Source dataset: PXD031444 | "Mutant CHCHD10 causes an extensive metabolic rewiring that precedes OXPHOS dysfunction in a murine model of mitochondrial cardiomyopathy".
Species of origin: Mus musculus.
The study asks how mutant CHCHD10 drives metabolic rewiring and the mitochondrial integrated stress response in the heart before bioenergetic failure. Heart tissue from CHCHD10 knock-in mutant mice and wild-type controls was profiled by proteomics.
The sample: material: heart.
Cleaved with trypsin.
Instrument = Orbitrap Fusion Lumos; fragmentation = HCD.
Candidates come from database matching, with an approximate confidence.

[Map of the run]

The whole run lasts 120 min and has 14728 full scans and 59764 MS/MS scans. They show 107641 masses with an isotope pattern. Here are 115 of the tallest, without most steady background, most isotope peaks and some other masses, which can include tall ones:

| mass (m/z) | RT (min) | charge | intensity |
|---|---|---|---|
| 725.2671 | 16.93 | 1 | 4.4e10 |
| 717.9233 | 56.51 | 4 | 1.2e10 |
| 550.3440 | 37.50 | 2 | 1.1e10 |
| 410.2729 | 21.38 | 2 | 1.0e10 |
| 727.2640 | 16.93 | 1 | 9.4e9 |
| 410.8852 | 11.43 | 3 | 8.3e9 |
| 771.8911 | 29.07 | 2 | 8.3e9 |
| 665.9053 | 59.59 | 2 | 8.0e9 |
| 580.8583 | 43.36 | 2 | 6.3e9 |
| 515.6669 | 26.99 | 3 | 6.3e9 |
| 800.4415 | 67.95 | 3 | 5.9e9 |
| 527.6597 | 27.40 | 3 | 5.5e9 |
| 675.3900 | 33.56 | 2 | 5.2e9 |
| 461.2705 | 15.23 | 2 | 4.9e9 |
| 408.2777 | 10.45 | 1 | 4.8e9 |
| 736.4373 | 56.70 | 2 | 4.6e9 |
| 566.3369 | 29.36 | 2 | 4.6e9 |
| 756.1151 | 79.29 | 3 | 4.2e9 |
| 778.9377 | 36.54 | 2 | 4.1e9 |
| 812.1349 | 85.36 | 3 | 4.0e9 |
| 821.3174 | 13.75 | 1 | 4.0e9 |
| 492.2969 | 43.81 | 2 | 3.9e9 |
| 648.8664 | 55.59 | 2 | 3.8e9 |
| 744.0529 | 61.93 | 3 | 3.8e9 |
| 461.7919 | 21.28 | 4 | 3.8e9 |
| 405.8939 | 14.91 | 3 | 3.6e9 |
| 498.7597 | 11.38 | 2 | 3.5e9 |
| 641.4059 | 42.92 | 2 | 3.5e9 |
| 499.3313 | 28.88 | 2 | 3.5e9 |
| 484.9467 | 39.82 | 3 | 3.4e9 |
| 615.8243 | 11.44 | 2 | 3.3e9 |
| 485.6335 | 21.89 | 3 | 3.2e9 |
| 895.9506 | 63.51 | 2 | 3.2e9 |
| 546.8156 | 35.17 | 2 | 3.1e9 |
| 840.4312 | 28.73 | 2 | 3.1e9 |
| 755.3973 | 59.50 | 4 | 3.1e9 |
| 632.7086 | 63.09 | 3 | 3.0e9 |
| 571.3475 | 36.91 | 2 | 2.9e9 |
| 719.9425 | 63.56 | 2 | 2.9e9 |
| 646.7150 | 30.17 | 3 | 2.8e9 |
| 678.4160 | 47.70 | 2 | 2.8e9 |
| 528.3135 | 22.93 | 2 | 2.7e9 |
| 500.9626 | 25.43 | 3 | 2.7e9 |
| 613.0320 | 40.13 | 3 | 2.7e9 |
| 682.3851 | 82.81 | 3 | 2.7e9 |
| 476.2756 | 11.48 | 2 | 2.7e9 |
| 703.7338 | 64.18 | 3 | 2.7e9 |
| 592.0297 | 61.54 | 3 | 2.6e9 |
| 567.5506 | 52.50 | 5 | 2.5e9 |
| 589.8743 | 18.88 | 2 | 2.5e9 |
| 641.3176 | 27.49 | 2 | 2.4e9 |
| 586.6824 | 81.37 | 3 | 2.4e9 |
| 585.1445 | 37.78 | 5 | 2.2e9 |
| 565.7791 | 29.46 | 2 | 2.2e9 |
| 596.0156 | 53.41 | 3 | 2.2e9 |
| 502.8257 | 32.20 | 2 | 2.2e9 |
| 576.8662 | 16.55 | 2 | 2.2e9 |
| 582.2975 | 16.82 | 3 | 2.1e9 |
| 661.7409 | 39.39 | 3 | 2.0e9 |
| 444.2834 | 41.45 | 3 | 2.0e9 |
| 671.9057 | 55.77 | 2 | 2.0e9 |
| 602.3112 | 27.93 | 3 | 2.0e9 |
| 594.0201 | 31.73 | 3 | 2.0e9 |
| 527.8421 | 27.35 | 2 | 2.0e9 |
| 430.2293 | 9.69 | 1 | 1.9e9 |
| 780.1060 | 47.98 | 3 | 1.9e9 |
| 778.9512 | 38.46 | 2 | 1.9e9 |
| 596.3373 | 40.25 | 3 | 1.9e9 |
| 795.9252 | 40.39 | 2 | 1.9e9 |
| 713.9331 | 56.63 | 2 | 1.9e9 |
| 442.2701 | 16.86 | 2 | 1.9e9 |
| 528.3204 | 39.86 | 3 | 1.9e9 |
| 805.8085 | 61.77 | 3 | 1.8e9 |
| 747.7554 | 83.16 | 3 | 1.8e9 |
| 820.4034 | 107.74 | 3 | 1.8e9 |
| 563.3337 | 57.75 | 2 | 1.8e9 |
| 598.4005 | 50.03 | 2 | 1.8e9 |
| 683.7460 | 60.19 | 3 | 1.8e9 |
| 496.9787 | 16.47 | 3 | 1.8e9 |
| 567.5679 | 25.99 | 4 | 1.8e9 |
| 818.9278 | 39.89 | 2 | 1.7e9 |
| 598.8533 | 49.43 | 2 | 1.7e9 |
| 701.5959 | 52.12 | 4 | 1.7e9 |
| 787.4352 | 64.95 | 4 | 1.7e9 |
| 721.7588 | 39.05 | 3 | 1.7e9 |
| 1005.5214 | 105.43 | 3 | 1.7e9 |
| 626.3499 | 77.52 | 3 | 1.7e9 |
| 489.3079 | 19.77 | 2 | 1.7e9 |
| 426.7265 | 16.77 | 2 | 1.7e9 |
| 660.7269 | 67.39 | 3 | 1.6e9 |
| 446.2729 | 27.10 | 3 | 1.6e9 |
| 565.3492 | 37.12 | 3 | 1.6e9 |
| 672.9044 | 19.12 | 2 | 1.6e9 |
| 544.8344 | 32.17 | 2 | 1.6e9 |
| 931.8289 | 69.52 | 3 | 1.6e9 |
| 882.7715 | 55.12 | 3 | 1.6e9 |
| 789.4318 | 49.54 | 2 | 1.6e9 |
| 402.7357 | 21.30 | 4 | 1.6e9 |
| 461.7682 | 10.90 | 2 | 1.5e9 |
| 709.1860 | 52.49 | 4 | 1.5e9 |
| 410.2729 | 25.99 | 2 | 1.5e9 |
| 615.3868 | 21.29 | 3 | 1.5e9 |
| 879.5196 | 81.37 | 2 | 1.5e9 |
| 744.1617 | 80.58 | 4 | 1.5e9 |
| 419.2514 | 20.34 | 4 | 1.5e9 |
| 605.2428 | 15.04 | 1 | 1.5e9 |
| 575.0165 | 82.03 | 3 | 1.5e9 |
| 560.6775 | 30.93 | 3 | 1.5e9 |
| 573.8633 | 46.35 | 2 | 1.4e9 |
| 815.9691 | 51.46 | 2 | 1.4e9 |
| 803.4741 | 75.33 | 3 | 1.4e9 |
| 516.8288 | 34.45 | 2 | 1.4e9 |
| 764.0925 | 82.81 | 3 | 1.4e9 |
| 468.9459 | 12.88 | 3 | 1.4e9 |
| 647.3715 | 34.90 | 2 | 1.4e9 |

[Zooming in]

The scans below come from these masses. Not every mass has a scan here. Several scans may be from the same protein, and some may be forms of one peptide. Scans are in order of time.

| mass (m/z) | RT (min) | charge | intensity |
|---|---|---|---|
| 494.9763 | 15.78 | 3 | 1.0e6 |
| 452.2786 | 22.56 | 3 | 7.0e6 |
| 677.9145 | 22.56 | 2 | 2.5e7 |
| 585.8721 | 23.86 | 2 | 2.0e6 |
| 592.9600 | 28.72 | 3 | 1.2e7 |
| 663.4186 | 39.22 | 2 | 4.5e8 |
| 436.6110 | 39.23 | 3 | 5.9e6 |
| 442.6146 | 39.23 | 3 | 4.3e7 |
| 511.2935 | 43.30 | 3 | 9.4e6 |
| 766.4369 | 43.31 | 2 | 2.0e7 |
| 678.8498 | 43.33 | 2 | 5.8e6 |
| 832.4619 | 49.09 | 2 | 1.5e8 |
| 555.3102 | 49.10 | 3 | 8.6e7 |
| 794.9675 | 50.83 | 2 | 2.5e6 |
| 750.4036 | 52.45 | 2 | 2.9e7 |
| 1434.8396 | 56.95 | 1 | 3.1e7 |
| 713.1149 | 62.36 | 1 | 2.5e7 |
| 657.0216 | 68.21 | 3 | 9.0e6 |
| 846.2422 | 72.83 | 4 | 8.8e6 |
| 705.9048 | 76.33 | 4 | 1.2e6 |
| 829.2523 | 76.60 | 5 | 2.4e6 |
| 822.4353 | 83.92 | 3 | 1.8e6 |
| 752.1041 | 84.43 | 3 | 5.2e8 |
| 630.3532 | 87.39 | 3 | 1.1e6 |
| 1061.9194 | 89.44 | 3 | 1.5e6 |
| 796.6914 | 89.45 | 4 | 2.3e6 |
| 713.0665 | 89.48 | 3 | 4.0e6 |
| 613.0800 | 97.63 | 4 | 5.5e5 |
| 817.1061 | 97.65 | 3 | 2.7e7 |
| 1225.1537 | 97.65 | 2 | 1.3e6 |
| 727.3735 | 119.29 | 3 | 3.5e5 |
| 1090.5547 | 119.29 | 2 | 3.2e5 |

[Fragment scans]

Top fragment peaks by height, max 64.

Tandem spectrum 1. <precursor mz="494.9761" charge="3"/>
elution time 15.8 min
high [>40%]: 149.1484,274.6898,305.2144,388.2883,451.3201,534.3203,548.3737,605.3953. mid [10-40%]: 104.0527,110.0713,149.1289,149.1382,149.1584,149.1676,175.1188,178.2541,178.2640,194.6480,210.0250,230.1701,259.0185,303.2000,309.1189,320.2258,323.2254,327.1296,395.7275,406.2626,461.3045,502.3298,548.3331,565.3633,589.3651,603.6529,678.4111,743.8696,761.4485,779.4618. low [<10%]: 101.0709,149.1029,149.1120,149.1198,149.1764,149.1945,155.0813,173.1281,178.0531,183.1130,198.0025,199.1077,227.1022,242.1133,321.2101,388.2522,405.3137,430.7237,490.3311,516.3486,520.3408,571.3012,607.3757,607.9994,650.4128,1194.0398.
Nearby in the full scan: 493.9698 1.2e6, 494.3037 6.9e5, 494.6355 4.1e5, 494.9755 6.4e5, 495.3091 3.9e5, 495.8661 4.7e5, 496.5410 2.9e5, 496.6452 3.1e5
Peaks accounted for:
* 451.3201 = y(1) +K[TMTpro]
* 548.3737 = y(2) +P
* 274.6898 = y(2) 2+
* 605.3953 = y(3) +G
* 303.2000 = y(3) 2+
* 520.3408 = b(2) +K[TMTpro]S
* 607.3757 = b(3) +S
* 678.4111 = b(4) +A
* 779.4618 = b(5) +T
* 502.3298 = b(2)-H2O
* 589.3651 = b(3)-H2O
* 761.4485 = b(5)-H2O
* 405.3137 = a(1)
* 650.4128 = a(4)
* 305.2144 = whole tag
Assignment: K[TMTpro]SSATVGPK[TMTpro]
Confidence: 0.95
From: Histone H2AX (H2ax, P27661)

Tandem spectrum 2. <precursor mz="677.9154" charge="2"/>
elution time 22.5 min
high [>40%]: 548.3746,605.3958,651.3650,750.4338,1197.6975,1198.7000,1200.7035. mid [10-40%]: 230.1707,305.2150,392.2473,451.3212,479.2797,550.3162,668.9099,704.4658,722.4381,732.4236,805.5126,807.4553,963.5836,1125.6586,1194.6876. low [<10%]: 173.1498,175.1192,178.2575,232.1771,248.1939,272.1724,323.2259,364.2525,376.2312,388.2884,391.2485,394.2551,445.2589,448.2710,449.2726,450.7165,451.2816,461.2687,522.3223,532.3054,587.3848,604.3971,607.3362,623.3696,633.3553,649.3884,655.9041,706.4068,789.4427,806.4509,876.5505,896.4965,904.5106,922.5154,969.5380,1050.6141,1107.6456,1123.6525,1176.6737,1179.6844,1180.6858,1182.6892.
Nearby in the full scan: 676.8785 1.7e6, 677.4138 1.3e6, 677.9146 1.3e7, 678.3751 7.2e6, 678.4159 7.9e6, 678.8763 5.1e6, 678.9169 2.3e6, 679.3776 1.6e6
Compared with scan 1, this peptide measures about 128.09 Da lighter. Recurring here: scan 1's y(1), y(2) and y(3). Shifted by that mass: scan 1's b(2) to 392.2473 (b(1) here), b(3) to 479.2797 (b(2) here), b(4) to 550.3162 (b(3) here), b(5) to 651.3650 (b(4) here).
Peaks accounted for:
* 451.3212 = y(1) +K[TMTpro]
* 548.3746 = y(2) +P
* 605.3958 = y(3) +G
* 704.4658 = y(4) +V
* 805.5126 = y(5) +T
* 876.5505 = y(6) +A
* 963.5836 = y(7) +S
* 392.2473 = b(1) +[TMTpro]-S
* 479.2797 = b(2) +S
* 550.3162 = b(3) +A
* 651.3650 = b(4) +T
* 750.4338 = b(5) +V
* 807.4553 = b(6) +G
* 904.5106 = b(7) +P
* 587.3848 = y(3)-H2O
* 394.2551 = y(5)-H2O 2+
* 461.2687 = b(2)-H2O
* 532.3054 = b(3)-H2O
* 633.3553 = b(4)-H2O
* 732.4236 = b(5)-H2O
* 789.4427 = b(6)-H2O
* 364.2525 = a(1)
* 451.2816 = a(2)
* 522.3223 = a(3)
* 623.3696 = a(4)
* 722.4381 = a(5)
* 668.9099 = parent-H2O 2+
* 305.2150 = whole tag
Assignment: [TMTpro]-SSATVGPK[TMTpro]
Confidence: 0.99
From: Histone H2AX (H2ax, P27661)

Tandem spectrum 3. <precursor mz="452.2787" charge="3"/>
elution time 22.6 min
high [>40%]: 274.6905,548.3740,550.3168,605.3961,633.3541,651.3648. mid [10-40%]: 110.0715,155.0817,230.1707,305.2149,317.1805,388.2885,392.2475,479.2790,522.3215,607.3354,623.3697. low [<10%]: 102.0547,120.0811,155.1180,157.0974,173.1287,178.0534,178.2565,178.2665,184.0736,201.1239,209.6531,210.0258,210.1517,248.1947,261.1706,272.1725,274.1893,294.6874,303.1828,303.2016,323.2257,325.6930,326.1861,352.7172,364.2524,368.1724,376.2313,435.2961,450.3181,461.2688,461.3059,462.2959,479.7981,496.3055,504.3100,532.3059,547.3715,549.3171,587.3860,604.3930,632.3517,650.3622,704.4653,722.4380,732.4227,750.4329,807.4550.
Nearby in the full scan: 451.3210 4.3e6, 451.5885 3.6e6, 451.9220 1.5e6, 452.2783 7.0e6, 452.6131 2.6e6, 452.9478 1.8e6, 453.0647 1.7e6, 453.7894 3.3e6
The same neutral mass as scan 2, at another charge and at about the same time. Recurring here: scan 2's b(2), b(3), b(4), b(5), b(6), y(2), y(3) and y(4).
Peaks accounted for:
* 548.3740 = y(2) +PK[TMTpro]
* 274.6905 = y(2) 2+
* 605.3961 = y(3) +G
* 303.2016 = y(3) 2+
* 704.4653 = y(4) +V
* 392.2475 = b(1) +[TMTpro]-S
* 479.2790 = b(2) +S
* 550.3168 = b(3) +A
* 651.3648 = b(4) +T
* 750.4329 = b(5) +V
* 807.4550 = b(6) +G
* 587.3860 = y(3)-H2O
* 294.6874 = y(3)-NH3 2+
* 461.2688 = b(2)-H2O
* 532.3059 = b(3)-H2O
* 633.3541 = b(4)-H2O
* 732.4227 = b(5)-H2O
* 364.2524 = a(1)
* 522.3215 = a(3)
* 623.3697 = a(4)
* 722.4380 = a(5)
* 155.0817 = internal GP
* 157.0974 = internal VG
* 173.1287 = internal TV-CO
* 201.1239 = internal TV
* 305.2149 = whole tag
Assignment: [TMTpro]-SSATVGPK[TMTpro]
Confidence: 0.99
From: Histone H2AX (H2ax, P27661)

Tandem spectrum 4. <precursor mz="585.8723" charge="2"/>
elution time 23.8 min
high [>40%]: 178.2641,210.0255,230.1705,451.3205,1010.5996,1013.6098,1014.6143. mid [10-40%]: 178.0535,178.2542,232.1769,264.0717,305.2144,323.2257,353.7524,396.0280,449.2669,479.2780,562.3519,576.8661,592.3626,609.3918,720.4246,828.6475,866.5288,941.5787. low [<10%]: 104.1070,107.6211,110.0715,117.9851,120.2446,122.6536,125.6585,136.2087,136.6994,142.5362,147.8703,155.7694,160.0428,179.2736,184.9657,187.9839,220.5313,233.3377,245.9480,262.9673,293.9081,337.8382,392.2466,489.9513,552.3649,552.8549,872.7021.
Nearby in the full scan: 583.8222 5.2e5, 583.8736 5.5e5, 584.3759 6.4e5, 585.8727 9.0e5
Peaks accounted for: none made
Assignment: unassigned

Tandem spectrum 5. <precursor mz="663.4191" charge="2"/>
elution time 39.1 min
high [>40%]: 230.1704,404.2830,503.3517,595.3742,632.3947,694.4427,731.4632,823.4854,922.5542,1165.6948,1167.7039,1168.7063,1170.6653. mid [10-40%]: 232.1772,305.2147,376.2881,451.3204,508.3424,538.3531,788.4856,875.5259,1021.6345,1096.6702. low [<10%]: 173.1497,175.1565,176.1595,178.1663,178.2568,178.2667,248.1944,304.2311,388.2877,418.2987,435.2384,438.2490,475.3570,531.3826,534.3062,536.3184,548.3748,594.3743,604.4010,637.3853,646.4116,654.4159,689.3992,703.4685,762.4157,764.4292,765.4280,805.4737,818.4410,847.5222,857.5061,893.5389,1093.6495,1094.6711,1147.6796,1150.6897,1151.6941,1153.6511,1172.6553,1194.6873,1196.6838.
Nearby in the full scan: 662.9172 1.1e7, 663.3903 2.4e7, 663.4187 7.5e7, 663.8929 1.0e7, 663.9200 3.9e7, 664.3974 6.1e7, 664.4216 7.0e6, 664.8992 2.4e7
Peaks accounted for:
* 451.3204 = y(1) +K[TMTpro]
* 538.3531 = y(2) +S
* 595.3742 = y(3) +G
* 694.4427 = y(4) +V
* 823.4854 = y(5) +E
* 922.5542 = y(6) +V
* 404.2830 = b(1) +[TMTpro]-V
* 503.3517 = b(2) +V
* 632.3947 = b(3) +E
* 731.4632 = b(4) +V
* 788.4856 = b(5) +G
* 805.4737 = y(5)-H2O
* 857.5061 = b(6)-H2O
* 376.2881 = a(1)
* 475.3570 = a(2)
* 604.4010 = a(3)
* 703.4685 = a(4)
* 654.4159 = parent-H2O 2+
* 305.2147 = whole tag
Assignment: [TMTpro]-VVEVGSK[TMTpro]
Confidence: 0.99
From: Pyruvate kinase PKM (Pkm, P52480)

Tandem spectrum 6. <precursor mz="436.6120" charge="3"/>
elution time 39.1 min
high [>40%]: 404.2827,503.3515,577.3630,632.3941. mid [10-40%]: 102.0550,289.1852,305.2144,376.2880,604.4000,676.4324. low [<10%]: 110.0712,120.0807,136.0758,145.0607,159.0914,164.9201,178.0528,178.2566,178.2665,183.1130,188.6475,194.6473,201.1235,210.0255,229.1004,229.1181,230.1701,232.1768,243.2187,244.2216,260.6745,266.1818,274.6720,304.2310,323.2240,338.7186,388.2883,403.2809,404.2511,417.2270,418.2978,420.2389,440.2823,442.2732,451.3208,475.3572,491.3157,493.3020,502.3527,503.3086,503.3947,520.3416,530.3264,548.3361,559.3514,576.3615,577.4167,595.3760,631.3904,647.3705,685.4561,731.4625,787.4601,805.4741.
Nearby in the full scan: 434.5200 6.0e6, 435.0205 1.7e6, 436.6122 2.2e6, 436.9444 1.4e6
Compared with scan 5, the neutral mass is about 18.01 Da lighter. Recurring here: that scan's b(1), b(2), b(3), b(4) and y(1). Shifted by that mass: scan 5's y(2) to 520.3416, y(3) to 577.3630, y(4) to 676.4324, y(5) to 805.4741.
Peaks accounted for:
* 451.3208 = y(1) +K[TMTpro]
* 520.3416 = y(2) +S[Dehydrated]
* 260.6745 = y(2) 2+
* 577.3630 = y(3) +G
* 289.1852 = y(3) 2+
* 676.4324 = y(4) +V
* 338.7186 = y(4) 2+
* 805.4741 = y(5) +E
* 404.2827 = b(1) +[TMTpro]-V
* 503.3515 = b(2) +V
* 632.3941 = b(3) +E
* 731.4625 = b(4) +V
* 559.3514 = y(3)-H2O
* 787.4601 = y(5)-H2O
* 376.2880 = a(1)
* 475.3572 = a(2)
* 604.4000 = a(3)
* 201.1235 = internal VE-CO
* 229.1181 = internal VE
* 102.0550 = imm(E)
* 305.2144 = whole tag
Assignment: [TMTpro]-VVEVGS[Dehydrated]K[TMTpro]
Confidence: 0.90
From: Pyruvate kinase PKM (Pkm, P52480)

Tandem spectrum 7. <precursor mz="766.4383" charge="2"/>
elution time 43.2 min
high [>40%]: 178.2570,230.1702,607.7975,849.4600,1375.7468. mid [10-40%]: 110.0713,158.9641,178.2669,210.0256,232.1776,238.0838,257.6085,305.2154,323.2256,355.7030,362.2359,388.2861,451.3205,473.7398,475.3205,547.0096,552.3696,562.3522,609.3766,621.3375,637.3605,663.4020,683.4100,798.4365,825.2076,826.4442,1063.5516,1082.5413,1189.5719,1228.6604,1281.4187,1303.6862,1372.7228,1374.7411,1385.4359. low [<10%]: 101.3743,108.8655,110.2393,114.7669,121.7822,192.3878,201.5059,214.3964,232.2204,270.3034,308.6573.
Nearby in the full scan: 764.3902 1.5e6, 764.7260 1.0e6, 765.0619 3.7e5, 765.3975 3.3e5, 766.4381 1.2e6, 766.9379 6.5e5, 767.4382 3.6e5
Peaks accounted for:
* 451.3205 = y(1) +K[TMTpro]
* 552.3696 = y(2) +T
* 683.4100 = y(3) +M
* 798.4365 = y(4) +D
* 362.2359 = b(1) +[TMTpro]-G
* 475.3205 = b(2) +L
* 562.3522 = b(3) +S
* 663.4020 = b(4) +T
* 849.4600 = b(6) +AD
* 1063.5516 = b(8)-H2O
* 305.2154 = whole tag
Assignment: [TMTpro]-GLSTADMTK[TMTpro]
Confidence: 0.99
From: Cytosol aminopeptidase (Lap3, Q9CPY7)

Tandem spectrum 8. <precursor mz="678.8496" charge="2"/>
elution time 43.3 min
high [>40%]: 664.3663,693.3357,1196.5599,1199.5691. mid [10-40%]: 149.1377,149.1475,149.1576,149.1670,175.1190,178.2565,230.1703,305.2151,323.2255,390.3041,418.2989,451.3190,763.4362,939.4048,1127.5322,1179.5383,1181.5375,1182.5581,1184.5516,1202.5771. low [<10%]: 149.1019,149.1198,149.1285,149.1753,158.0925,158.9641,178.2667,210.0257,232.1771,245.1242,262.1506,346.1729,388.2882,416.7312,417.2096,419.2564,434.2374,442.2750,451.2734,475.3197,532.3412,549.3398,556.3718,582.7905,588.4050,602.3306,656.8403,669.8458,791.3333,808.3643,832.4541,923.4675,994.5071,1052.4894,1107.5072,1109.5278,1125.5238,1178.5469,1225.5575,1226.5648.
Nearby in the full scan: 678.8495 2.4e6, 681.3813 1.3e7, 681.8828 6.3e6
Peaks accounted for:
* 175.1190 = y(1) +R
* 262.1506 = y(2) +S
* 434.2374 = y(4) +AT
* 693.3357 = y(6) +VC[Carbamidomethyl]
* 808.3643 = y(7) +D
* 939.4048 = y(8) +M
* 418.2989 = b(1) +[TMTpro]-L
* 549.3398 = b(2) +M
* 664.3663 = b(3) +D
* 763.4362 = b(4) +V
* 923.4675 = b(5) +C[Carbamidomethyl]
* 994.5071 = b(6) +A
* 158.0925 = y(1)-NH3
* 245.1242 = y(2)-NH3
* 346.1729 = y(3)-NH3
* 417.2096 = y(4)-NH3
* 791.3333 = y(7)-NH3
* 390.3041 = a(1)
* 669.8458 = parent-H2O 2+
* 305.2151 = whole tag
Assignment: [TMTpro]-LMDVC[Carbamidomethyl]ATSR
Confidence: 0.99
From: Cyclin-dependent kinase 4 (Cdk4, P30285)

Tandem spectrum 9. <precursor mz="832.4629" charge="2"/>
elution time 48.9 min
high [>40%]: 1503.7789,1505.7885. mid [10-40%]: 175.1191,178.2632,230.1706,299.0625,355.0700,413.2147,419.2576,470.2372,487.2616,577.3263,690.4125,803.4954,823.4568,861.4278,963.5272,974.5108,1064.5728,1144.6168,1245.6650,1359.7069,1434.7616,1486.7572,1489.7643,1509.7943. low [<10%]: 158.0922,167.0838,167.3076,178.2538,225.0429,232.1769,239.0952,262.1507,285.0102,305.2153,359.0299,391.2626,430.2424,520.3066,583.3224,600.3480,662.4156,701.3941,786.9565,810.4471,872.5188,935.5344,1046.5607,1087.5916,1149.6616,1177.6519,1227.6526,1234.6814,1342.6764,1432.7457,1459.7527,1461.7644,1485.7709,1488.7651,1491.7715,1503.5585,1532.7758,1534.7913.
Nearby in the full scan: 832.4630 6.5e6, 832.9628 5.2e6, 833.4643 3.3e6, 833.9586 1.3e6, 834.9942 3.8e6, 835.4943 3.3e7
Peaks accounted for:
* 175.1191 = y(1) +R
* 262.1507 = y(2) +S
* 430.2424 = y(4) +PA
* 487.2616 = y(5) +G
* 600.3480 = y(6) +I
* 701.3941 = y(7) +T
* 861.4278 = y(8) +C[Carbamidomethyl]
* 974.5108 = y(9) +I
* 1087.5916 = y(10) +I
* 1144.6168 = y(11) +G
* 1245.6650 = y(12) +T
* 419.2576 = b(1) +[TMTpro]-N
* 520.3066 = b(2) +T
* 577.3263 = b(3) +G
* 690.4125 = b(4) +I
* 803.4954 = b(5) +I
* 963.5272 = b(6) +C[Carbamidomethyl]
* 1064.5728 = b(7) +T
* 1177.6519 = b(8) +I
* 1234.6814 = b(9) +G
* 158.0922 = y(1)-NH3
* 413.2147 = y(4)-NH3
* 470.2372 = y(5)-NH3
* 583.3224 = y(6)-NH3
* 1227.6526 = y(12)-H2O
* 1046.5607 = b(7)-H2O
* 391.2626 = a(1)
* 662.4156 = a(4)
* 935.5344 = a(6)
* 1149.6616 = a(8)
* 823.4568 = parent-H2O 2+
* 305.2153 = whole tag
Assignment: [TMTpro]-NTGIIC[Carbamidomethyl]TIGPASR
Confidence: 0.99
From: Pyruvate kinase PKM (Pkm, P52480)

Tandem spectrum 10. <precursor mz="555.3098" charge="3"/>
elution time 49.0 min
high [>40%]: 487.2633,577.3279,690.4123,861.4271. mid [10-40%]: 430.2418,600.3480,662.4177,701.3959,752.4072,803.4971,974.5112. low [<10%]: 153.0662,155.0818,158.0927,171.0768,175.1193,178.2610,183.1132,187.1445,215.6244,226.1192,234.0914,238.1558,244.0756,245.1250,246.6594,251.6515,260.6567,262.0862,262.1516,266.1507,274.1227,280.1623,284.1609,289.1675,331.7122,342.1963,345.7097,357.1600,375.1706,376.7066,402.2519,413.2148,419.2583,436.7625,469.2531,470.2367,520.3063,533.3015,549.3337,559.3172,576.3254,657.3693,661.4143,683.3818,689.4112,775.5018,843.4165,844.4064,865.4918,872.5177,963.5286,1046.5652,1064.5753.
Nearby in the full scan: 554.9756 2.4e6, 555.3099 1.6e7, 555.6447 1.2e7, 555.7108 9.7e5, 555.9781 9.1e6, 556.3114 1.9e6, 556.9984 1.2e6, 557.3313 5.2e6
Same neutral mass as scan 9, at another charge and at about the same time. The peaks in common include that scan's y(1), y(2), y(4), y(5), y(6), y(7), y(8) and y(9).
Peaks accounted for:
* 175.1193 = y(1) +R
* 262.1516 = y(2) +S
* 430.2418 = y(4) +PA
* 215.6244 = y(4) 2+
* 487.2633 = y(5) +G
* 600.3480 = y(6) +I
* 701.3959 = y(7) +T
* 861.4271 = y(8) +C[Carbamidomethyl]
* 974.5112 = y(9) +I
* 419.2583 = b(1) +[TMTpro]-N
* 520.3063 = b(2) +T
* 577.3279 = b(3) +G
* 690.4123 = b(4) +I
* 803.4971 = b(5) +I
* 963.5286 = b(6) +C[Carbamidomethyl]
* 1064.5753 = b(7) +T
* 158.0927 = y(1)-NH3
* 245.1250 = y(2)-NH3
* 413.2148 = y(4)-NH3
* 469.2531 = y(5)-H2O
* 470.2367 = y(5)-NH3
* 683.3818 = y(7)-H2O
* 342.1963 = y(7)-H2O 2+
* 843.4165 = y(8)-H2O
* 844.4064 = y(8)-NH3
* 559.3172 = b(3)-H2O
* 1046.5652 = b(7)-H2O
* 549.3337 = a(3)
* 662.4177 = a(4)
* 775.5018 = a(5)
* 155.0818 = internal GP
* 226.1192 = internal GPA
* 234.0914 = internal C[Carbamidomethyl]T-CO
* 244.0756 = internal C[Carbamidomethyl]T-H2O
* 262.0862 = internal C[Carbamidomethyl]T
* 274.1227 = internal IC[Carbamidomethyl]
* 357.1600 = internal IC[Carbamidomethyl]T-H2O
* 375.1706 = internal IC[Carbamidomethyl]T
Assignment: [TMTpro]-NTGIIC[Carbamidomethyl]TIGPASR
Confidence: 0.99
From: Pyruvate kinase PKM (Pkm, P52480)

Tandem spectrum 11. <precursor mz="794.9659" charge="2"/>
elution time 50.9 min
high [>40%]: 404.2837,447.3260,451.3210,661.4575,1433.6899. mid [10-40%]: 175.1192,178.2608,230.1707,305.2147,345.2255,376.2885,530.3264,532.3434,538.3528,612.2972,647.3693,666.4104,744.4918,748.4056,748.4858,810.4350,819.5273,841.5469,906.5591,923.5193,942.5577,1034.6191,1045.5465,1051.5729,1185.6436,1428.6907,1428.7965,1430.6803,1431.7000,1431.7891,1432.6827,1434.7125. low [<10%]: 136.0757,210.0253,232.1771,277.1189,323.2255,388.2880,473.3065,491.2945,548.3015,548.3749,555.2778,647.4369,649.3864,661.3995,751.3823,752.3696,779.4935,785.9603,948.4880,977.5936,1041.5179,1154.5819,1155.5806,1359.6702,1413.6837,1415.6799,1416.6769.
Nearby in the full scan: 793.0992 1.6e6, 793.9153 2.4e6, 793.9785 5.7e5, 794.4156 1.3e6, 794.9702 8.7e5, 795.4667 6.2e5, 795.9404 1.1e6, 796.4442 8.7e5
Peaks accounted for:
* 451.3210 = y(1) +K[TMTpro]
* 538.3528 = y(2) +S
* 666.4104 = y(3) +Q
* 779.4935 = y(4) +I
* 942.5577 = y(5) +Y
* 1185.6436 = y(7) +QD
* 404.2837 = b(1) +[TMTpro]-V
* 532.3434 = b(2) +Q
* 647.3693 = b(3) +D
* 810.4350 = b(4) +Y
* 923.5193 = b(5) +I
* 1051.5729 = b(6) +Q
* 649.3864 = y(3)-NH3
* 376.2885 = a(1)
* 785.9603 = parent-H2O 2+
* 136.0757 = imm(Y)
* 305.2147 = whole tag
Assignment: [TMTpro]-VQDYIQSK[TMTpro]
Confidence: 0.99
From: 6-phosphofructo-2-kinase/fructose-2,6-bisphosphatase 2 (Pfkfb2, P70265)

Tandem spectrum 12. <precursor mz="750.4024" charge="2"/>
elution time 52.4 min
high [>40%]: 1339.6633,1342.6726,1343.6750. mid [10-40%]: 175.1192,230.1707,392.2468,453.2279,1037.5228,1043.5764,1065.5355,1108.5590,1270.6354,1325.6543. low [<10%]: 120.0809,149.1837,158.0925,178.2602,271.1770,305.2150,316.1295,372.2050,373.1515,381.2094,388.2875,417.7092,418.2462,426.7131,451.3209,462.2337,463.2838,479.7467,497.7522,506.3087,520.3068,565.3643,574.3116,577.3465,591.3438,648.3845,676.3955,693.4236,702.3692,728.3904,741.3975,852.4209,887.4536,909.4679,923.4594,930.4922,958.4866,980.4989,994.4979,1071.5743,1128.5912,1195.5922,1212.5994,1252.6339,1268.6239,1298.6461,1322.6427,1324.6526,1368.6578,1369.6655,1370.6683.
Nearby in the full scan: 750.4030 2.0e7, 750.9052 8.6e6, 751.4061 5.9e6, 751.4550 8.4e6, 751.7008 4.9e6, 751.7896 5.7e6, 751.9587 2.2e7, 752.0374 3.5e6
Peaks accounted for:
* 175.1192 = y(1) +R
* 506.3087 = y(4) +AFL
* 577.3465 = y(5) +A
* 648.3845 = y(6) +A
* 909.4679 = y(8) +C[Carbamidomethyl]T
* 980.4989 = y(9) +A
* 1037.5228 = y(10) +G
* 1108.5590 = y(11) +A
* 392.2468 = b(1) +[TMTpro]-S
* 463.2838 = b(2) +A
* 520.3068 = b(3) +G
* 591.3438 = b(4) +A
* 852.4209 = b(6) +C[Carbamidomethyl]T
* 923.4594 = b(7) +A
* 994.4979 = b(8) +A
* 1065.5355 = b(9) +A
* 1212.5994 = b(10) +F
* 158.0925 = y(1)-NH3
* 271.1770 = y(2)-NH3
* 418.2462 = y(3)-NH3
* 741.3975 = parent-H2O 2+
* 120.0809 = imm(F)
* 305.2150 = whole tag
Assignment: [TMTpro]-SAGAC[Carbamidomethyl]TAAAFLR
Confidence: 0.99
From: Cytosol aminopeptidase (Lap3, Q9CPY7)

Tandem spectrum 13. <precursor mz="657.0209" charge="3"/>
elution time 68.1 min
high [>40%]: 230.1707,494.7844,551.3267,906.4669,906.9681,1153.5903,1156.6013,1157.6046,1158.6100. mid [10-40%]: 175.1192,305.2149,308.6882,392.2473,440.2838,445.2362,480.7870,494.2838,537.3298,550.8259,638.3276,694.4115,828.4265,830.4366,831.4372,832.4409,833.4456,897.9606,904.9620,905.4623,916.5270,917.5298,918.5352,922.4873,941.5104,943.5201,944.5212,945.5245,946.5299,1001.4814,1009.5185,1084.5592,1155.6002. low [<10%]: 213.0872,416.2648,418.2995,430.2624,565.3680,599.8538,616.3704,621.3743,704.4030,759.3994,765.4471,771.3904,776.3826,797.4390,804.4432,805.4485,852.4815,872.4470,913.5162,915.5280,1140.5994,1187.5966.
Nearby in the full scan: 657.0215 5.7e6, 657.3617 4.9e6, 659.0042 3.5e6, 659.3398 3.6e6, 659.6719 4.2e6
Peaks accounted for:
* 175.1192 = y(1) +R
* 616.3704 = y(4) +RVW
* 308.6882 = y(4) 2+
* 445.2362 = y(7) 2+ +TGD
* 638.3276 = y(11) 2+
* 776.3826 = y(13) 2+ +FE
* 418.2995 = b(1) +[TMTpro]-L
* 565.3680 = b(2) +F
* 694.4115 = b(3) +E
* 765.4471 = b(4) +A
* 852.4815 = b(5) +S
* 771.3904 = y(6)-NH3
* 872.4470 = y(7)-NH3
* 1001.4814 = y(8)-NH3
* 305.2149 = whole tag
Assignment: [TMTpro]-LFEASVETGDRVWR
Confidence: 0.90
From: Cytosol aminopeptidase (Lap3, Q9CPY7)

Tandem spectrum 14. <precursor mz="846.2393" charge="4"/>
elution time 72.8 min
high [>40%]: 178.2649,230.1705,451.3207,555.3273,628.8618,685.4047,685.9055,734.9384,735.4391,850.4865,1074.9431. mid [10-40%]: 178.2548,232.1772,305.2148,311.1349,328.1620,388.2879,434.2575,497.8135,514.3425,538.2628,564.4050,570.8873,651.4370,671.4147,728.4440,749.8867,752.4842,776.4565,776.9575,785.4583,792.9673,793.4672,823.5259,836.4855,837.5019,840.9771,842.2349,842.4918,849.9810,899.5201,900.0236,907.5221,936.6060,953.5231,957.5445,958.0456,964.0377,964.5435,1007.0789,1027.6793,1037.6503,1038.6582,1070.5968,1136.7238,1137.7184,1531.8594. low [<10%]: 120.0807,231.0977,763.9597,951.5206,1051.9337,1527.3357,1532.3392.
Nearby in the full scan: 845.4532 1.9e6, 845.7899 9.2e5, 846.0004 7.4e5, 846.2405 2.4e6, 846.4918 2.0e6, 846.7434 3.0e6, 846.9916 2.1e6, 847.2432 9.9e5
Peaks accounted for:
* 451.3207 = y(1) +K[TMTpro]
* 1027.6793 = y(4) +GSK[TMTpro]
* 514.3425 = y(4) 2+
* 570.8873 = y(5) 2+ +L
* 728.4440 = y(9) 2+
* 792.9673 = y(10) 2+ +E
* 842.4918 = y(11) 2+ +V
* 957.5445 = y(13) 2+ +TE
* 1007.0789 = y(14) 2+ +V
* 434.2575 = b(1) +[TMTpro]-E
* 497.8135 = b(4) 2+ +K[TMTpro]GA
* 555.3273 = b(5) 2+ +D
* 628.8618 = b(6) 2+ +F
* 685.4047 = b(7) 2+ +L
* 734.9384 = b(8) 2+ +V
* 785.4583 = b(9) 2+ +T
* 849.9810 = b(10) 2+ +E
* 899.5201 = b(11) 2+ +V
* 964.0377 = b(12) 2+ +E
* 776.4565 = b(9)-H2O 2+
* 840.9771 = b(10)-H2O 2+
* 231.0977 = internal TE
* 120.0807 = imm(F)
* 305.2148 = whole tag
* 685.9055 = b(7) 2+ 13C
* 735.4391 = b(8) 2+ 13C
* 776.9575 = b(9)-H2O 2+ 13C
* 793.4672 = y(10) 2+ 13C
* 850.4865 = b(10) 2+ 13C
* 900.0236 = b(11) 2+ 13C
* 958.0456 = y(13) 2+ 13C
* 964.5435 = b(12) 2+ 13C
Assignment: [TMTpro]-EK[TMTpro]GADFLVTEVENGGSLGSK[TMTpro]K[TMTpro]
Confidence: 0.99
From: Pyruvate kinase PKM (Pkm, P52480)

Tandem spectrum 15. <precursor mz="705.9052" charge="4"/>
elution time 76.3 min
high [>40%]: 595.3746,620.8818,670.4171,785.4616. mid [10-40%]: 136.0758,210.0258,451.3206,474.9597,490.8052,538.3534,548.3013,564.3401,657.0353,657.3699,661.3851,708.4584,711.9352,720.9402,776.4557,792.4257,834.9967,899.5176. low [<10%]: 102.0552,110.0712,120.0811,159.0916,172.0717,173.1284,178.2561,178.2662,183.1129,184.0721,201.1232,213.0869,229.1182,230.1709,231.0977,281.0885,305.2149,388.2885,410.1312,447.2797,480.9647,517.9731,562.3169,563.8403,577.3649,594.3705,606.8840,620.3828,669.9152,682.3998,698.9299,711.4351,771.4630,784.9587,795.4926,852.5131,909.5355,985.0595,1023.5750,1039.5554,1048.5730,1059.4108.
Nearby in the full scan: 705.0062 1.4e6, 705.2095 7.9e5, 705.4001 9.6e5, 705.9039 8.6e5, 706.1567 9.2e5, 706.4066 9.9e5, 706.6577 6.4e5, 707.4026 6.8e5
Peaks accounted for:
* 451.3206 = y(1) +K[TMTpro]
* 538.3534 = y(2) +S
* 595.3746 = y(3) +G
* 708.4584 = y(4) +L
* 795.4926 = y(5) +S
* 852.5131 = y(6) +G
* 909.5355 = y(7) +G
* 1023.5750 = y(8) +N
* 490.8052 = b(4) 2+
* 564.3401 = b(5) 2+ +F
* 620.8818 = b(6) 2+ +L
* 670.4171 = b(7) 2+ +V
* 720.9402 = b(8) 2+ +T
* 785.4616 = b(9) 2+ +E
* 834.9967 = b(10) 2+ +V
* 899.5176 = b(11) 2+ +E
* 577.3649 = y(3)-H2O
* 711.9352 = b(8)-H2O 2+
* 776.4557 = b(9)-H2O 2+
* 1048.5730 = b(15)-NH3 2+
* 172.0717 = internal NG
* 173.1284 = internal VT-CO
* 183.1129 = internal VT-H2O
* 201.1232 = internal VT
* 213.0869 = internal TE-H2O
* 229.1182 = internal EV
* 231.0977 = internal TE
* 102.0552 = imm(E)
* 120.0811 = imm(F)
* 305.2149 = whole tag
Assignment: [TMTpro]-K[TMTpro]GADFLVTEVENGGSLGSK[TMTpro]
Confidence: 0.99
From: Pyruvate kinase PKM (Pkm, P52480)

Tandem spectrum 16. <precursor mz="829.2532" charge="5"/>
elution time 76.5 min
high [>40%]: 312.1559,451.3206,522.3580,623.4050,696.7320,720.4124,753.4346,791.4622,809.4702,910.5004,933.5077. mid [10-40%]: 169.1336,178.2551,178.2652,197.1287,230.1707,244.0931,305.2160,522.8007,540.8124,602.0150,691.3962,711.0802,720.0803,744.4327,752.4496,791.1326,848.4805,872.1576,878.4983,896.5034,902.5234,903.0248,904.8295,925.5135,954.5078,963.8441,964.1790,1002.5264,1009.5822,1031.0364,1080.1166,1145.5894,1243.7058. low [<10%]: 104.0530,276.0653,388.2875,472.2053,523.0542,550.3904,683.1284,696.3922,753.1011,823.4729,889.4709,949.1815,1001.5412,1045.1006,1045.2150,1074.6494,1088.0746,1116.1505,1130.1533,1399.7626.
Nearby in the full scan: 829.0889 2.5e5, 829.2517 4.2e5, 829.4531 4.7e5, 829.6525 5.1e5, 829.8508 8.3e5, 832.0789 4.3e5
Peaks accounted for:
* 451.3206 = y(1) +K[TMTpro]
* 522.3580 = y(2) +A
* 623.4050 = y(3) +T
* 752.4496 = y(4) +E
* 809.4702 = y(5) +G
* 896.5034 = y(6) +S
* 1009.5822 = y(7) +L
* 902.5234 = b(11) 2+
* 602.0150 = b(11) 3+
* 696.7320 = b(14) 3+ +VAN
* 1080.1166 = b(15) 2+ +A
* 720.4124 = b(15) 3+
* 753.4346 = b(16) 3+ +V
* 791.1326 = b(17) 3+ +L
* 1243.7058 = b(18) 2+ +D
* 848.4805 = b(19) 3+ +G
* 872.1576 = b(20) 3+ +A
* 910.5004 = b(21) 3+ +D
* 963.8441 = b(22) 3+ +C[Carbamidomethyl]
* 1001.5412 = b(23) 3+ +I
* 1045.2150 = b(24) 3+ +M
* 791.4622 = y(5)-H2O
* 878.4983 = y(6)-H2O
* 244.0931 = internal DGA
* 276.0653 = internal DC[Carbamidomethyl]
* 104.0530 = imm(M)
* 305.2160 = whole tag
* 903.0248 = b(11) 2+ 13C
* 964.1790 = b(22) 3+ 13C
Assignment: [TMTpro]-K[TMTpro]PRPTRAEGSDVANAVLDGADC[Carbamidomethyl]IMLSGETAK[TMTpro]
Confidence: 0.99
From: Pyruvate kinase PKM (Pkm, P52480)

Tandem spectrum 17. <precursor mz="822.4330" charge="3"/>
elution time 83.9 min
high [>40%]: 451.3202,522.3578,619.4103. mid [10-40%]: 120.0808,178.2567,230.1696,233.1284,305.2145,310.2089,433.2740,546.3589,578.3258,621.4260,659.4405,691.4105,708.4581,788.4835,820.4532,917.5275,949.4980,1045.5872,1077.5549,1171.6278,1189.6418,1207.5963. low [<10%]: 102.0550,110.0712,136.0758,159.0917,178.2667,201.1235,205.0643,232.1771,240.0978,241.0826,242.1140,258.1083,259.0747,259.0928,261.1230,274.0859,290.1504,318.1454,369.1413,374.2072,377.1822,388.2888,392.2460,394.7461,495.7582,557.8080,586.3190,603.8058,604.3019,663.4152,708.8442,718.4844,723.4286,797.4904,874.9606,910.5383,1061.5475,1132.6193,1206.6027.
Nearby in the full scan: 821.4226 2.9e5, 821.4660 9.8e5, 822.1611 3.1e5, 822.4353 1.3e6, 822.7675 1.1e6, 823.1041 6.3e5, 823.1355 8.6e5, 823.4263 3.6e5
Peaks accounted for:
* 451.3202 = y(1) +K[TMTpro]
* 522.3578 = y(2) +A
* 621.4260 = y(3) +V
* 708.4581 = y(4) +S
* 392.2460 = b(1) +[TMTpro]-S
* 578.3258 = b(2) +W
* 691.4105 = b(3) +I
* 820.4532 = b(4) +E
* 949.4980 = b(5) +E
* 1077.5549 = b(6) +Q
* 1206.6027 = b(7) +E
* 663.4152 = a(3)
* 102.0550 = imm(E)
* 120.0808 = imm(F)
* 159.0917 = imm(W)
* 305.2145 = whole tag
* 1207.5963 = b(7) 13C
Assignment: [TMTpro]-SWIEEQEM[Oxidation]GSFLSVAK[TMTpro]
Confidence: 0.99
From: Cytosol aminopeptidase (Lap3, Q9CPY7)

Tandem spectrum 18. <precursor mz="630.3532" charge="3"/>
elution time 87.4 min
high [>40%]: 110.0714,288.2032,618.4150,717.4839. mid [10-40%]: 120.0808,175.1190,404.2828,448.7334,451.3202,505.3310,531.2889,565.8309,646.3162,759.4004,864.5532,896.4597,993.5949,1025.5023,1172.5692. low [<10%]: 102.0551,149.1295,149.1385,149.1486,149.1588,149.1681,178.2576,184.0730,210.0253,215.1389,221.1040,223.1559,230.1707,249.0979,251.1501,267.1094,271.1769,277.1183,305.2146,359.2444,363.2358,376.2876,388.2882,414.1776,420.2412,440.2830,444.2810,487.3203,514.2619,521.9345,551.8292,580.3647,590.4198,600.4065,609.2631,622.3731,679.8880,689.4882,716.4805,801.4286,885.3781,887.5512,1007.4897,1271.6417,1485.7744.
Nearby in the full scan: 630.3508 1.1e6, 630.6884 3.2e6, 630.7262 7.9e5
Peaks accounted for:
* 175.1190 = y(1) +R
* 288.2032 = y(2) +L
* 531.2889 = y(4) +QD
* 646.3162 = y(5) +D
* 759.4004 = y(6) +I
* 896.4597 = y(7) +H
* 448.7334 = y(7) 2+
* 1025.5023 = y(8) +E
* 1172.5692 = y(9) +F
* 1271.6417 = y(10) +V
* 1485.7744 = y(12) +TL
* 404.2828 = b(1) +[TMTpro]-V
* 505.3310 = b(2) +T
* 618.4150 = b(3) +L
* 717.4839 = b(4) +V
* 864.5532 = b(5) +F
* 993.5949 = b(6) +E
* 565.8309 = b(7) 2+ +H
* 622.3731 = b(8) 2+ +I
* 679.8880 = b(9) 2+ +D
* 801.4286 = b(11) 2+ +QD
* 271.1769 = y(2)-NH3
* 514.2619 = y(4)-NH3
* 1007.4897 = y(8)-H2O
* 487.3203 = b(2)-H2O
* 600.4065 = b(3)-H2O
* 376.2876 = a(1)
* 590.4198 = a(3)
* 689.4882 = a(4)
* 215.1389 = internal TL
* 223.1559 = internal HI-CO
* 249.0979 = internal EH-H2O
* 251.1501 = internal HI
* 267.1094 = internal EH
* 277.1183 = internal FE
* 414.1776 = internal FEH
* 102.0551 = imm(E)
* 110.0714 = imm(H)
* 120.0808 = imm(F)
* 305.2146 = whole tag
Assignment: [TMTpro]-VTLVFEHIDQDLR
Confidence: 0.99
From: Cyclin-dependent kinase 4 (Cdk4, P30285)

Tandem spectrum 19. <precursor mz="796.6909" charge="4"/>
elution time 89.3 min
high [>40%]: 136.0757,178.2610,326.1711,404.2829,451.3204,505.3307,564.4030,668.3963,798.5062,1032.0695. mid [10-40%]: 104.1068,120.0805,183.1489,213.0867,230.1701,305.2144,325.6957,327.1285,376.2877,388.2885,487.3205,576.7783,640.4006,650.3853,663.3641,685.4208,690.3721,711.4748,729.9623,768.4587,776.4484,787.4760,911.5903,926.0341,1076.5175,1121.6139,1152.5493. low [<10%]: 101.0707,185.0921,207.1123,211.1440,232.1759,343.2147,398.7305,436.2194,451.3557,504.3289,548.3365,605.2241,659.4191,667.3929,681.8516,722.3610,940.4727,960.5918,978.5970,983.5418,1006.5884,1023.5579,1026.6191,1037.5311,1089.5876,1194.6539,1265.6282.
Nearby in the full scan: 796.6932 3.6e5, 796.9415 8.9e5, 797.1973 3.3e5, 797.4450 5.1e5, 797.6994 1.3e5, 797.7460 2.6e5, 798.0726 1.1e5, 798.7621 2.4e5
Peaks accounted for:
* 451.3204 = y(1) +K[TMTpro]
* 564.4030 = y(2) +I
* 711.4748 = y(3) +F
* 798.5062 = y(4) +S
* 911.5903 = y(5) +L
* 1026.6191 = y(6) +D
* 729.9623 = y(7) 2+ +K[TMTpro]
* 787.4760 = y(8) 2+ +D
* 926.0341 = y(10) 2+ +NY
* 983.5418 = y(11) 2+ +D
* 1032.0695 = y(12) 2+ +P
* 1089.5876 = y(13) 2+ +D
* 1194.6539 = y(15) 2+ +PL
* 404.2829 = b(1) +[TMTpro]-V
* 505.3307 = b(2) +T
* 668.3963 = b(3) +Y
* 1006.5884 = b(6) +QPL
* 1121.6139 = b(7) +D
* 1023.5579 = y(12)-NH3 2+
* 487.3205 = b(2)-H2O
* 650.3853 = b(3)-H2O
* 376.2877 = a(1)
* 640.4006 = a(3)
* 978.5970 = a(6)
* 183.1489 = internal PL-CO
* 185.0921 = internal DP-CO
* 211.1440 = internal PL
* 213.0867 = internal DP
* 326.1711 = internal PLD
* 327.1285 = internal PDN
* 548.3365 = internal DK[TMTpro]
* 605.2241 = internal PDNYD
* 663.3641 = internal DK[TMTpro]D
* 776.4484 = internal DK[TMTpro]DL
* 101.0707 = imm(Q)
* 120.0805 = imm(F)
* 136.0757 = imm(Y)
* 305.2144 = whole tag
Assignment: [TMTpro]-VTYQPLDPDNYDK[TMTpro]DLSFIK[TMTpro]
Confidence: 0.99
From: 6-phosphofructo-2-kinase/fructose-2,6-bisphosphatase 2 (Pfkfb2, P70265)

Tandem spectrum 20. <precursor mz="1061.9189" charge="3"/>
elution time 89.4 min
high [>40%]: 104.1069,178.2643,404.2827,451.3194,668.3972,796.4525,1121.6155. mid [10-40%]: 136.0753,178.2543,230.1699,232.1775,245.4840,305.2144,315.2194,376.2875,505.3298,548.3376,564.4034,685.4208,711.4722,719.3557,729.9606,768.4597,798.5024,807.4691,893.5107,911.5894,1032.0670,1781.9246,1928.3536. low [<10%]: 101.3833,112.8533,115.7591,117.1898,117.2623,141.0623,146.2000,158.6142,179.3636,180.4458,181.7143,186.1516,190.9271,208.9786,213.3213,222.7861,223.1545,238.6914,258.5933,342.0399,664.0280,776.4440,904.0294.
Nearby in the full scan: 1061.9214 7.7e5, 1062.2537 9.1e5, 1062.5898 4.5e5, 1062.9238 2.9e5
Same neutral mass as scan 19, at another charge and at about the same time. The peaks in common include that scan's b(7), y(1), y(2), y(3), y(4), y(5), y(7) 2+ and y(12) 2+.
Peaks accounted for:
* 451.3194 = y(1) +K[TMTpro]
* 564.4034 = y(2) +I
* 711.4722 = y(3) +F
* 798.5024 = y(4) +S
* 911.5894 = y(5) +L
* 729.9606 = y(7) 2+ +K[TMTpro]D
* 1032.0670 = y(12) 2+
* 404.2827 = b(1) +[TMTpro]-V
* 505.3298 = b(2) +T
* 668.3972 = b(3) +Y
* 796.4525 = b(4) +Q
* 893.5107 = b(5) +P
* 1121.6155 = b(7) +LD
* 376.2875 = a(1)
* 768.4597 = a(4)
* 548.3376 = internal DK[TMTpro]
* 776.4440 = internal DK[TMTpro]DL
* 136.0753 = imm(Y)
* 305.2144 = whole tag
Assignment: [TMTpro]-VTYQPLDPDNYDK[TMTpro]DLSFIK[TMTpro]
Confidence: 0.99
From: 6-phosphofructo-2-kinase/fructose-2,6-bisphosphatase 2 (Pfkfb2, P70265)

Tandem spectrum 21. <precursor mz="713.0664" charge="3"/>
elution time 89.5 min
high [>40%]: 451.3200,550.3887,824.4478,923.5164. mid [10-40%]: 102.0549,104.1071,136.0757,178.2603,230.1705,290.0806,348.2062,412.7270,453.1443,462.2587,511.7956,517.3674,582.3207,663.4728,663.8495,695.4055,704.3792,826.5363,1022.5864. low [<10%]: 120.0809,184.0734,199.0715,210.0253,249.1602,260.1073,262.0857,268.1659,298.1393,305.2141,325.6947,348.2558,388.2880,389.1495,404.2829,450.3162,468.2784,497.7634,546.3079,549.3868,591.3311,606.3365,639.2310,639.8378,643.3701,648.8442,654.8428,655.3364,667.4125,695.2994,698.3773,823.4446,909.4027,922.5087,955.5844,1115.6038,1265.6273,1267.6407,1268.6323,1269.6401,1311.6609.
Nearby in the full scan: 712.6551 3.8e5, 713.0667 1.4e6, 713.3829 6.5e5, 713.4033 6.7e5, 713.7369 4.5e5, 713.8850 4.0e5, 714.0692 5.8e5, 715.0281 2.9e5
Peaks accounted for:
* 451.3200 = y(1) +K[TMTpro]
* 550.3887 = y(2) +V
* 663.4728 = y(3) +I
* 826.5363 = y(4) +Y
* 955.5844 = y(5) +E
* 1115.6038 = y(6) +C[Carbamidomethyl]
* 468.2784 = b(1) +[TMTpro]-Y
* 582.3207 = b(2) +N
* 695.4055 = b(3) +I
* 824.4478 = b(4) +E
* 923.5164 = b(5) +V
* 1022.5864 = b(6) +V
* 1311.6609 = b(8) +C[Carbamidomethyl]E
* 667.4125 = a(3)
* 260.1073 = internal VC[Carbamidomethyl]
* 262.0857 = internal C[Carbamidomethyl]E-CO
* 290.0806 = internal C[Carbamidomethyl]E
* 389.1495 = internal VC[Carbamidomethyl]E
* 453.1443 = internal C[Carbamidomethyl]EY
* 102.0549 = imm(E)
* 136.0757 = imm(Y)
* 305.2141 = whole tag
Assignment: [TMTpro]-YNIEVVC[Carbamidomethyl]EYIVK[TMTpro]
Confidence: 0.99
From: Eukaryotic translation initiation factor 2 subunit 3, X-linked (Eif2s3x, Q9Z0N1) (or a close relative)

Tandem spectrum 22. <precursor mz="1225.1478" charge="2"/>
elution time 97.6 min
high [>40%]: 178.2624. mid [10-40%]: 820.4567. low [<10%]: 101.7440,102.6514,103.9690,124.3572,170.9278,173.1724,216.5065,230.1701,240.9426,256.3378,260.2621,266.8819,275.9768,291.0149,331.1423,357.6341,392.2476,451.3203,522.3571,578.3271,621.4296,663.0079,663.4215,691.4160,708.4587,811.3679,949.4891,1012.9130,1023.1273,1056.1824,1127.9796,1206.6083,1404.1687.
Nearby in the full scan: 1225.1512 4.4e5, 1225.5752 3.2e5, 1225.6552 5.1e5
Against scan 17, this peptide measures about 16.00 Da lighter. Shared peaks include that scan's b(3), b(4), b(5), b(7), y(1), y(2), y(3) and y(4).
Peaks accounted for:
* 451.3203 = y(1) +K[TMTpro]
* 522.3571 = y(2) +A
* 621.4296 = y(3) +V
* 708.4587 = y(4) +S
* 392.2476 = b(1) +[TMTpro]-S
* 578.3271 = b(2) +W
* 691.4160 = b(3) +I
* 820.4567 = b(4) +E
* 949.4891 = b(5) +E
* 1206.6083 = b(7) +QE
* 663.4215 = a(3)
Assignment: [TMTpro]-SWIEEQEMGSFLSVAK[TMTpro]
Confidence: 0.99
From: Cytosol aminopeptidase (Lap3, Q9CPY7)

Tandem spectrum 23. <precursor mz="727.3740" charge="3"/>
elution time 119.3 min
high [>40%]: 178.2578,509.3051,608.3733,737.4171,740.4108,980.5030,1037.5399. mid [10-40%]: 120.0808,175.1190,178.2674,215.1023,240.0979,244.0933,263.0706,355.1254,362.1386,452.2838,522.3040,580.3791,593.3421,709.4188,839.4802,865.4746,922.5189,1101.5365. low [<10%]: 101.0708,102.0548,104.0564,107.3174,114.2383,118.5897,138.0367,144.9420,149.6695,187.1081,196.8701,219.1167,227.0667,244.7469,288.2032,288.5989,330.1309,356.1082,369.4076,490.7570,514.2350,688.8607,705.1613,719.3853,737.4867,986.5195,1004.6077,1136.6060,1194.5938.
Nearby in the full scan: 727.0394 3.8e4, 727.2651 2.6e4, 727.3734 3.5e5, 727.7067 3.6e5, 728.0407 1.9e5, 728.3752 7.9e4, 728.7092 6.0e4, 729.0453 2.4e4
Peaks accounted for:
* 175.1190 = y(1) +R
* 288.2032 = y(2) +I
* 522.3040 = y(4) +SF
* 593.3421 = y(5) +A
* 740.4108 = y(6) +F
* 839.4802 = y(7) +V
* 986.5195 = y(8) +M[Oxidation]
* 1101.5365 = y(9) +D
* 452.2838 = b(1) +[TMTpro]-F
* 509.3051 = b(2) +G
* 608.3733 = b(3) +V
* 737.4171 = b(4) +E
* 865.4746 = b(5) +Q
* 980.5030 = b(6) +D
* 1194.5938 = b(8) +VD
* 922.5189 = y(8)-CH4SO
* 1037.5399 = y(9)-CH4SO
* 1136.6060 = y(10)-CH4SO
* 580.3791 = a(3)
* 709.4188 = a(4)
* 187.1081 = internal DV-CO
* 215.1023 = internal DV
* 244.0933 = internal QD
* 263.0706 = internal DM[Oxidation]
* 330.1309 = internal DVD
* 362.1386 = internal VDM[Oxidation]
* 101.0708 = imm(Q)
* 102.0548 = imm(E)
* 120.0808 = imm(F)
Assignment: [TMTpro]-FGVEQDVDM[Oxidation]VFASFIR
Confidence: 0.99
From: Pyruvate kinase PKM (Pkm, P52480)

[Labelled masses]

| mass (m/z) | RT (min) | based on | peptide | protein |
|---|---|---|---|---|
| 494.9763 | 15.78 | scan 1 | K[TMTpro]SSATVGPK[TMTpro] | H2ax |
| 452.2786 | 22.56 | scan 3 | [TMTpro]-SSATVGPK[TMTpro] | H2ax |
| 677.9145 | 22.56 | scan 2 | [TMTpro]-SSATVGPK[TMTpro] | H2ax |
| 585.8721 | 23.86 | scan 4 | unlabelled | - |
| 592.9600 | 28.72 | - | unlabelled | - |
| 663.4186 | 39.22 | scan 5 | [TMTpro]-VVEVGSK[TMTpro] | Pkm |
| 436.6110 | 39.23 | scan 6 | [TMTpro]-VVEVGS[Dehydrated]K[TMTpro] | Pkm |
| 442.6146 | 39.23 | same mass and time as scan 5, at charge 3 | [TMTpro]-VVEVGSK[TMTpro] | Pkm |
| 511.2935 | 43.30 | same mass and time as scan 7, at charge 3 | [TMTpro]-GLSTADMTK[TMTpro] | Lap3 |
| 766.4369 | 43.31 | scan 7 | [TMTpro]-GLSTADMTK[TMTpro] | Lap3 |
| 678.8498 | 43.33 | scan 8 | [TMTpro]-LMDVC[Carbamidomethyl]ATSR | Cdk4 |
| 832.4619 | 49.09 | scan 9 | [TMTpro]-NTGIIC[Carbamidomethyl]TIGPASR | Pkm |
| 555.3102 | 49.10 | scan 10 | [TMTpro]-NTGIIC[Carbamidomethyl]TIGPASR | Pkm |
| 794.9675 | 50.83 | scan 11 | [TMTpro]-VQDYIQSK[TMTpro] | Pfkfb2 |
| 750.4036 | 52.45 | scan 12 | [TMTpro]-SAGAC[Carbamidomethyl]TAAAFLR | Lap3 |
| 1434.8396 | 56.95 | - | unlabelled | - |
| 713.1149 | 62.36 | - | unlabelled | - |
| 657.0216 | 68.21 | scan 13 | [TMTpro]-LFEASVETGDRVWR | Lap3 |
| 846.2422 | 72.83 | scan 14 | [TMTpro]-EK[TMTpro]GADFLVTEVENGGSLGSK[TMTpro]K[TMTpro] | Pkm |
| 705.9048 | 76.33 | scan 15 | [TMTpro]-K[TMTpro]GADFLVTEVENGGSLGSK[TMTpro] | Pkm |
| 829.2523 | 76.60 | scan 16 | [TMTpro]-K[TMTpro]PRPTRAEGSDVANAVLDGADC[Carbamidomethyl]IMLSGETAK[TMTpro] | Pkm |
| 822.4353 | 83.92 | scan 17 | [TMTpro]-SWIEEQEM[Oxidation]GSFLSVAK[TMTpro] | Lap3 |
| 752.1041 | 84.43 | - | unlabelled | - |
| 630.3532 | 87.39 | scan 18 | [TMTpro]-VTLVFEHIDQDLR | Cdk4 |
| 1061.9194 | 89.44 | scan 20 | [TMTpro]-VTYQPLDPDNYDK[TMTpro]DLSFIK[TMTpro] | Pfkfb2 |
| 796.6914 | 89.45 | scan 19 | [TMTpro]-VTYQPLDPDNYDK[TMTpro]DLSFIK[TMTpro] | Pfkfb2 |
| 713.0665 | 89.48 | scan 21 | [TMTpro]-YNIEVVC[Carbamidomethyl]EYIVK[TMTpro] | Eif2s3x (or a close relative) |
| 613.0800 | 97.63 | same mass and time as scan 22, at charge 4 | [TMTpro]-SWIEEQEMGSFLSVAK[TMTpro] | Lap3 |
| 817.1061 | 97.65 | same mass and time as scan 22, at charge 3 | [TMTpro]-SWIEEQEMGSFLSVAK[TMTpro] | Lap3 |
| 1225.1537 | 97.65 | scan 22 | [TMTpro]-SWIEEQEMGSFLSVAK[TMTpro] | Lap3 |
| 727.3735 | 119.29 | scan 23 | [TMTpro]-FGVEQDVDM[Oxidation]VFASFIR | Pkm |
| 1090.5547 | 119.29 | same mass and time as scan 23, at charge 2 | [TMTpro]-FGVEQDVDM[Oxidation]VFASFIR | Pkm |

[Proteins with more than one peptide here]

- Scans 1, 2 and 3: 2 peptides of Histone H2AX (H2ax, P27661). These scans cover residues 120-128 of its 143 residues.
- Scans 5, 6, 9, 10, 14, 15, 16 and 23: 6 peptides of Pyruvate kinase PKM (Pkm, P52480). These scans cover residues 44-56, 167-173, 187-207, 231-246 and 337-367 of its 531 residues.
- Scans 7, 12, 13, 17 and 22: 4 peptides of Cytosol aminopeptidase (Lap3, Q9CPY7). These scans cover residues 26-34, 238-253, 418-431 and 458-469 of its 519 residues.
- Scans 8 and 18: 2 peptides of Cyclin-dependent kinase 4 (Cdk4, P30285). These scans cover residues 74-82 and 89-101 of its 303 residues.
- Scans 11, 19 and 20: 2 peptides of 6-phosphofructo-2-kinase/fructose-2,6-bisphosphatase 2 (Pfkfb2, P70265). These scans cover residues 202-220 and 233-240 of its 519 residues.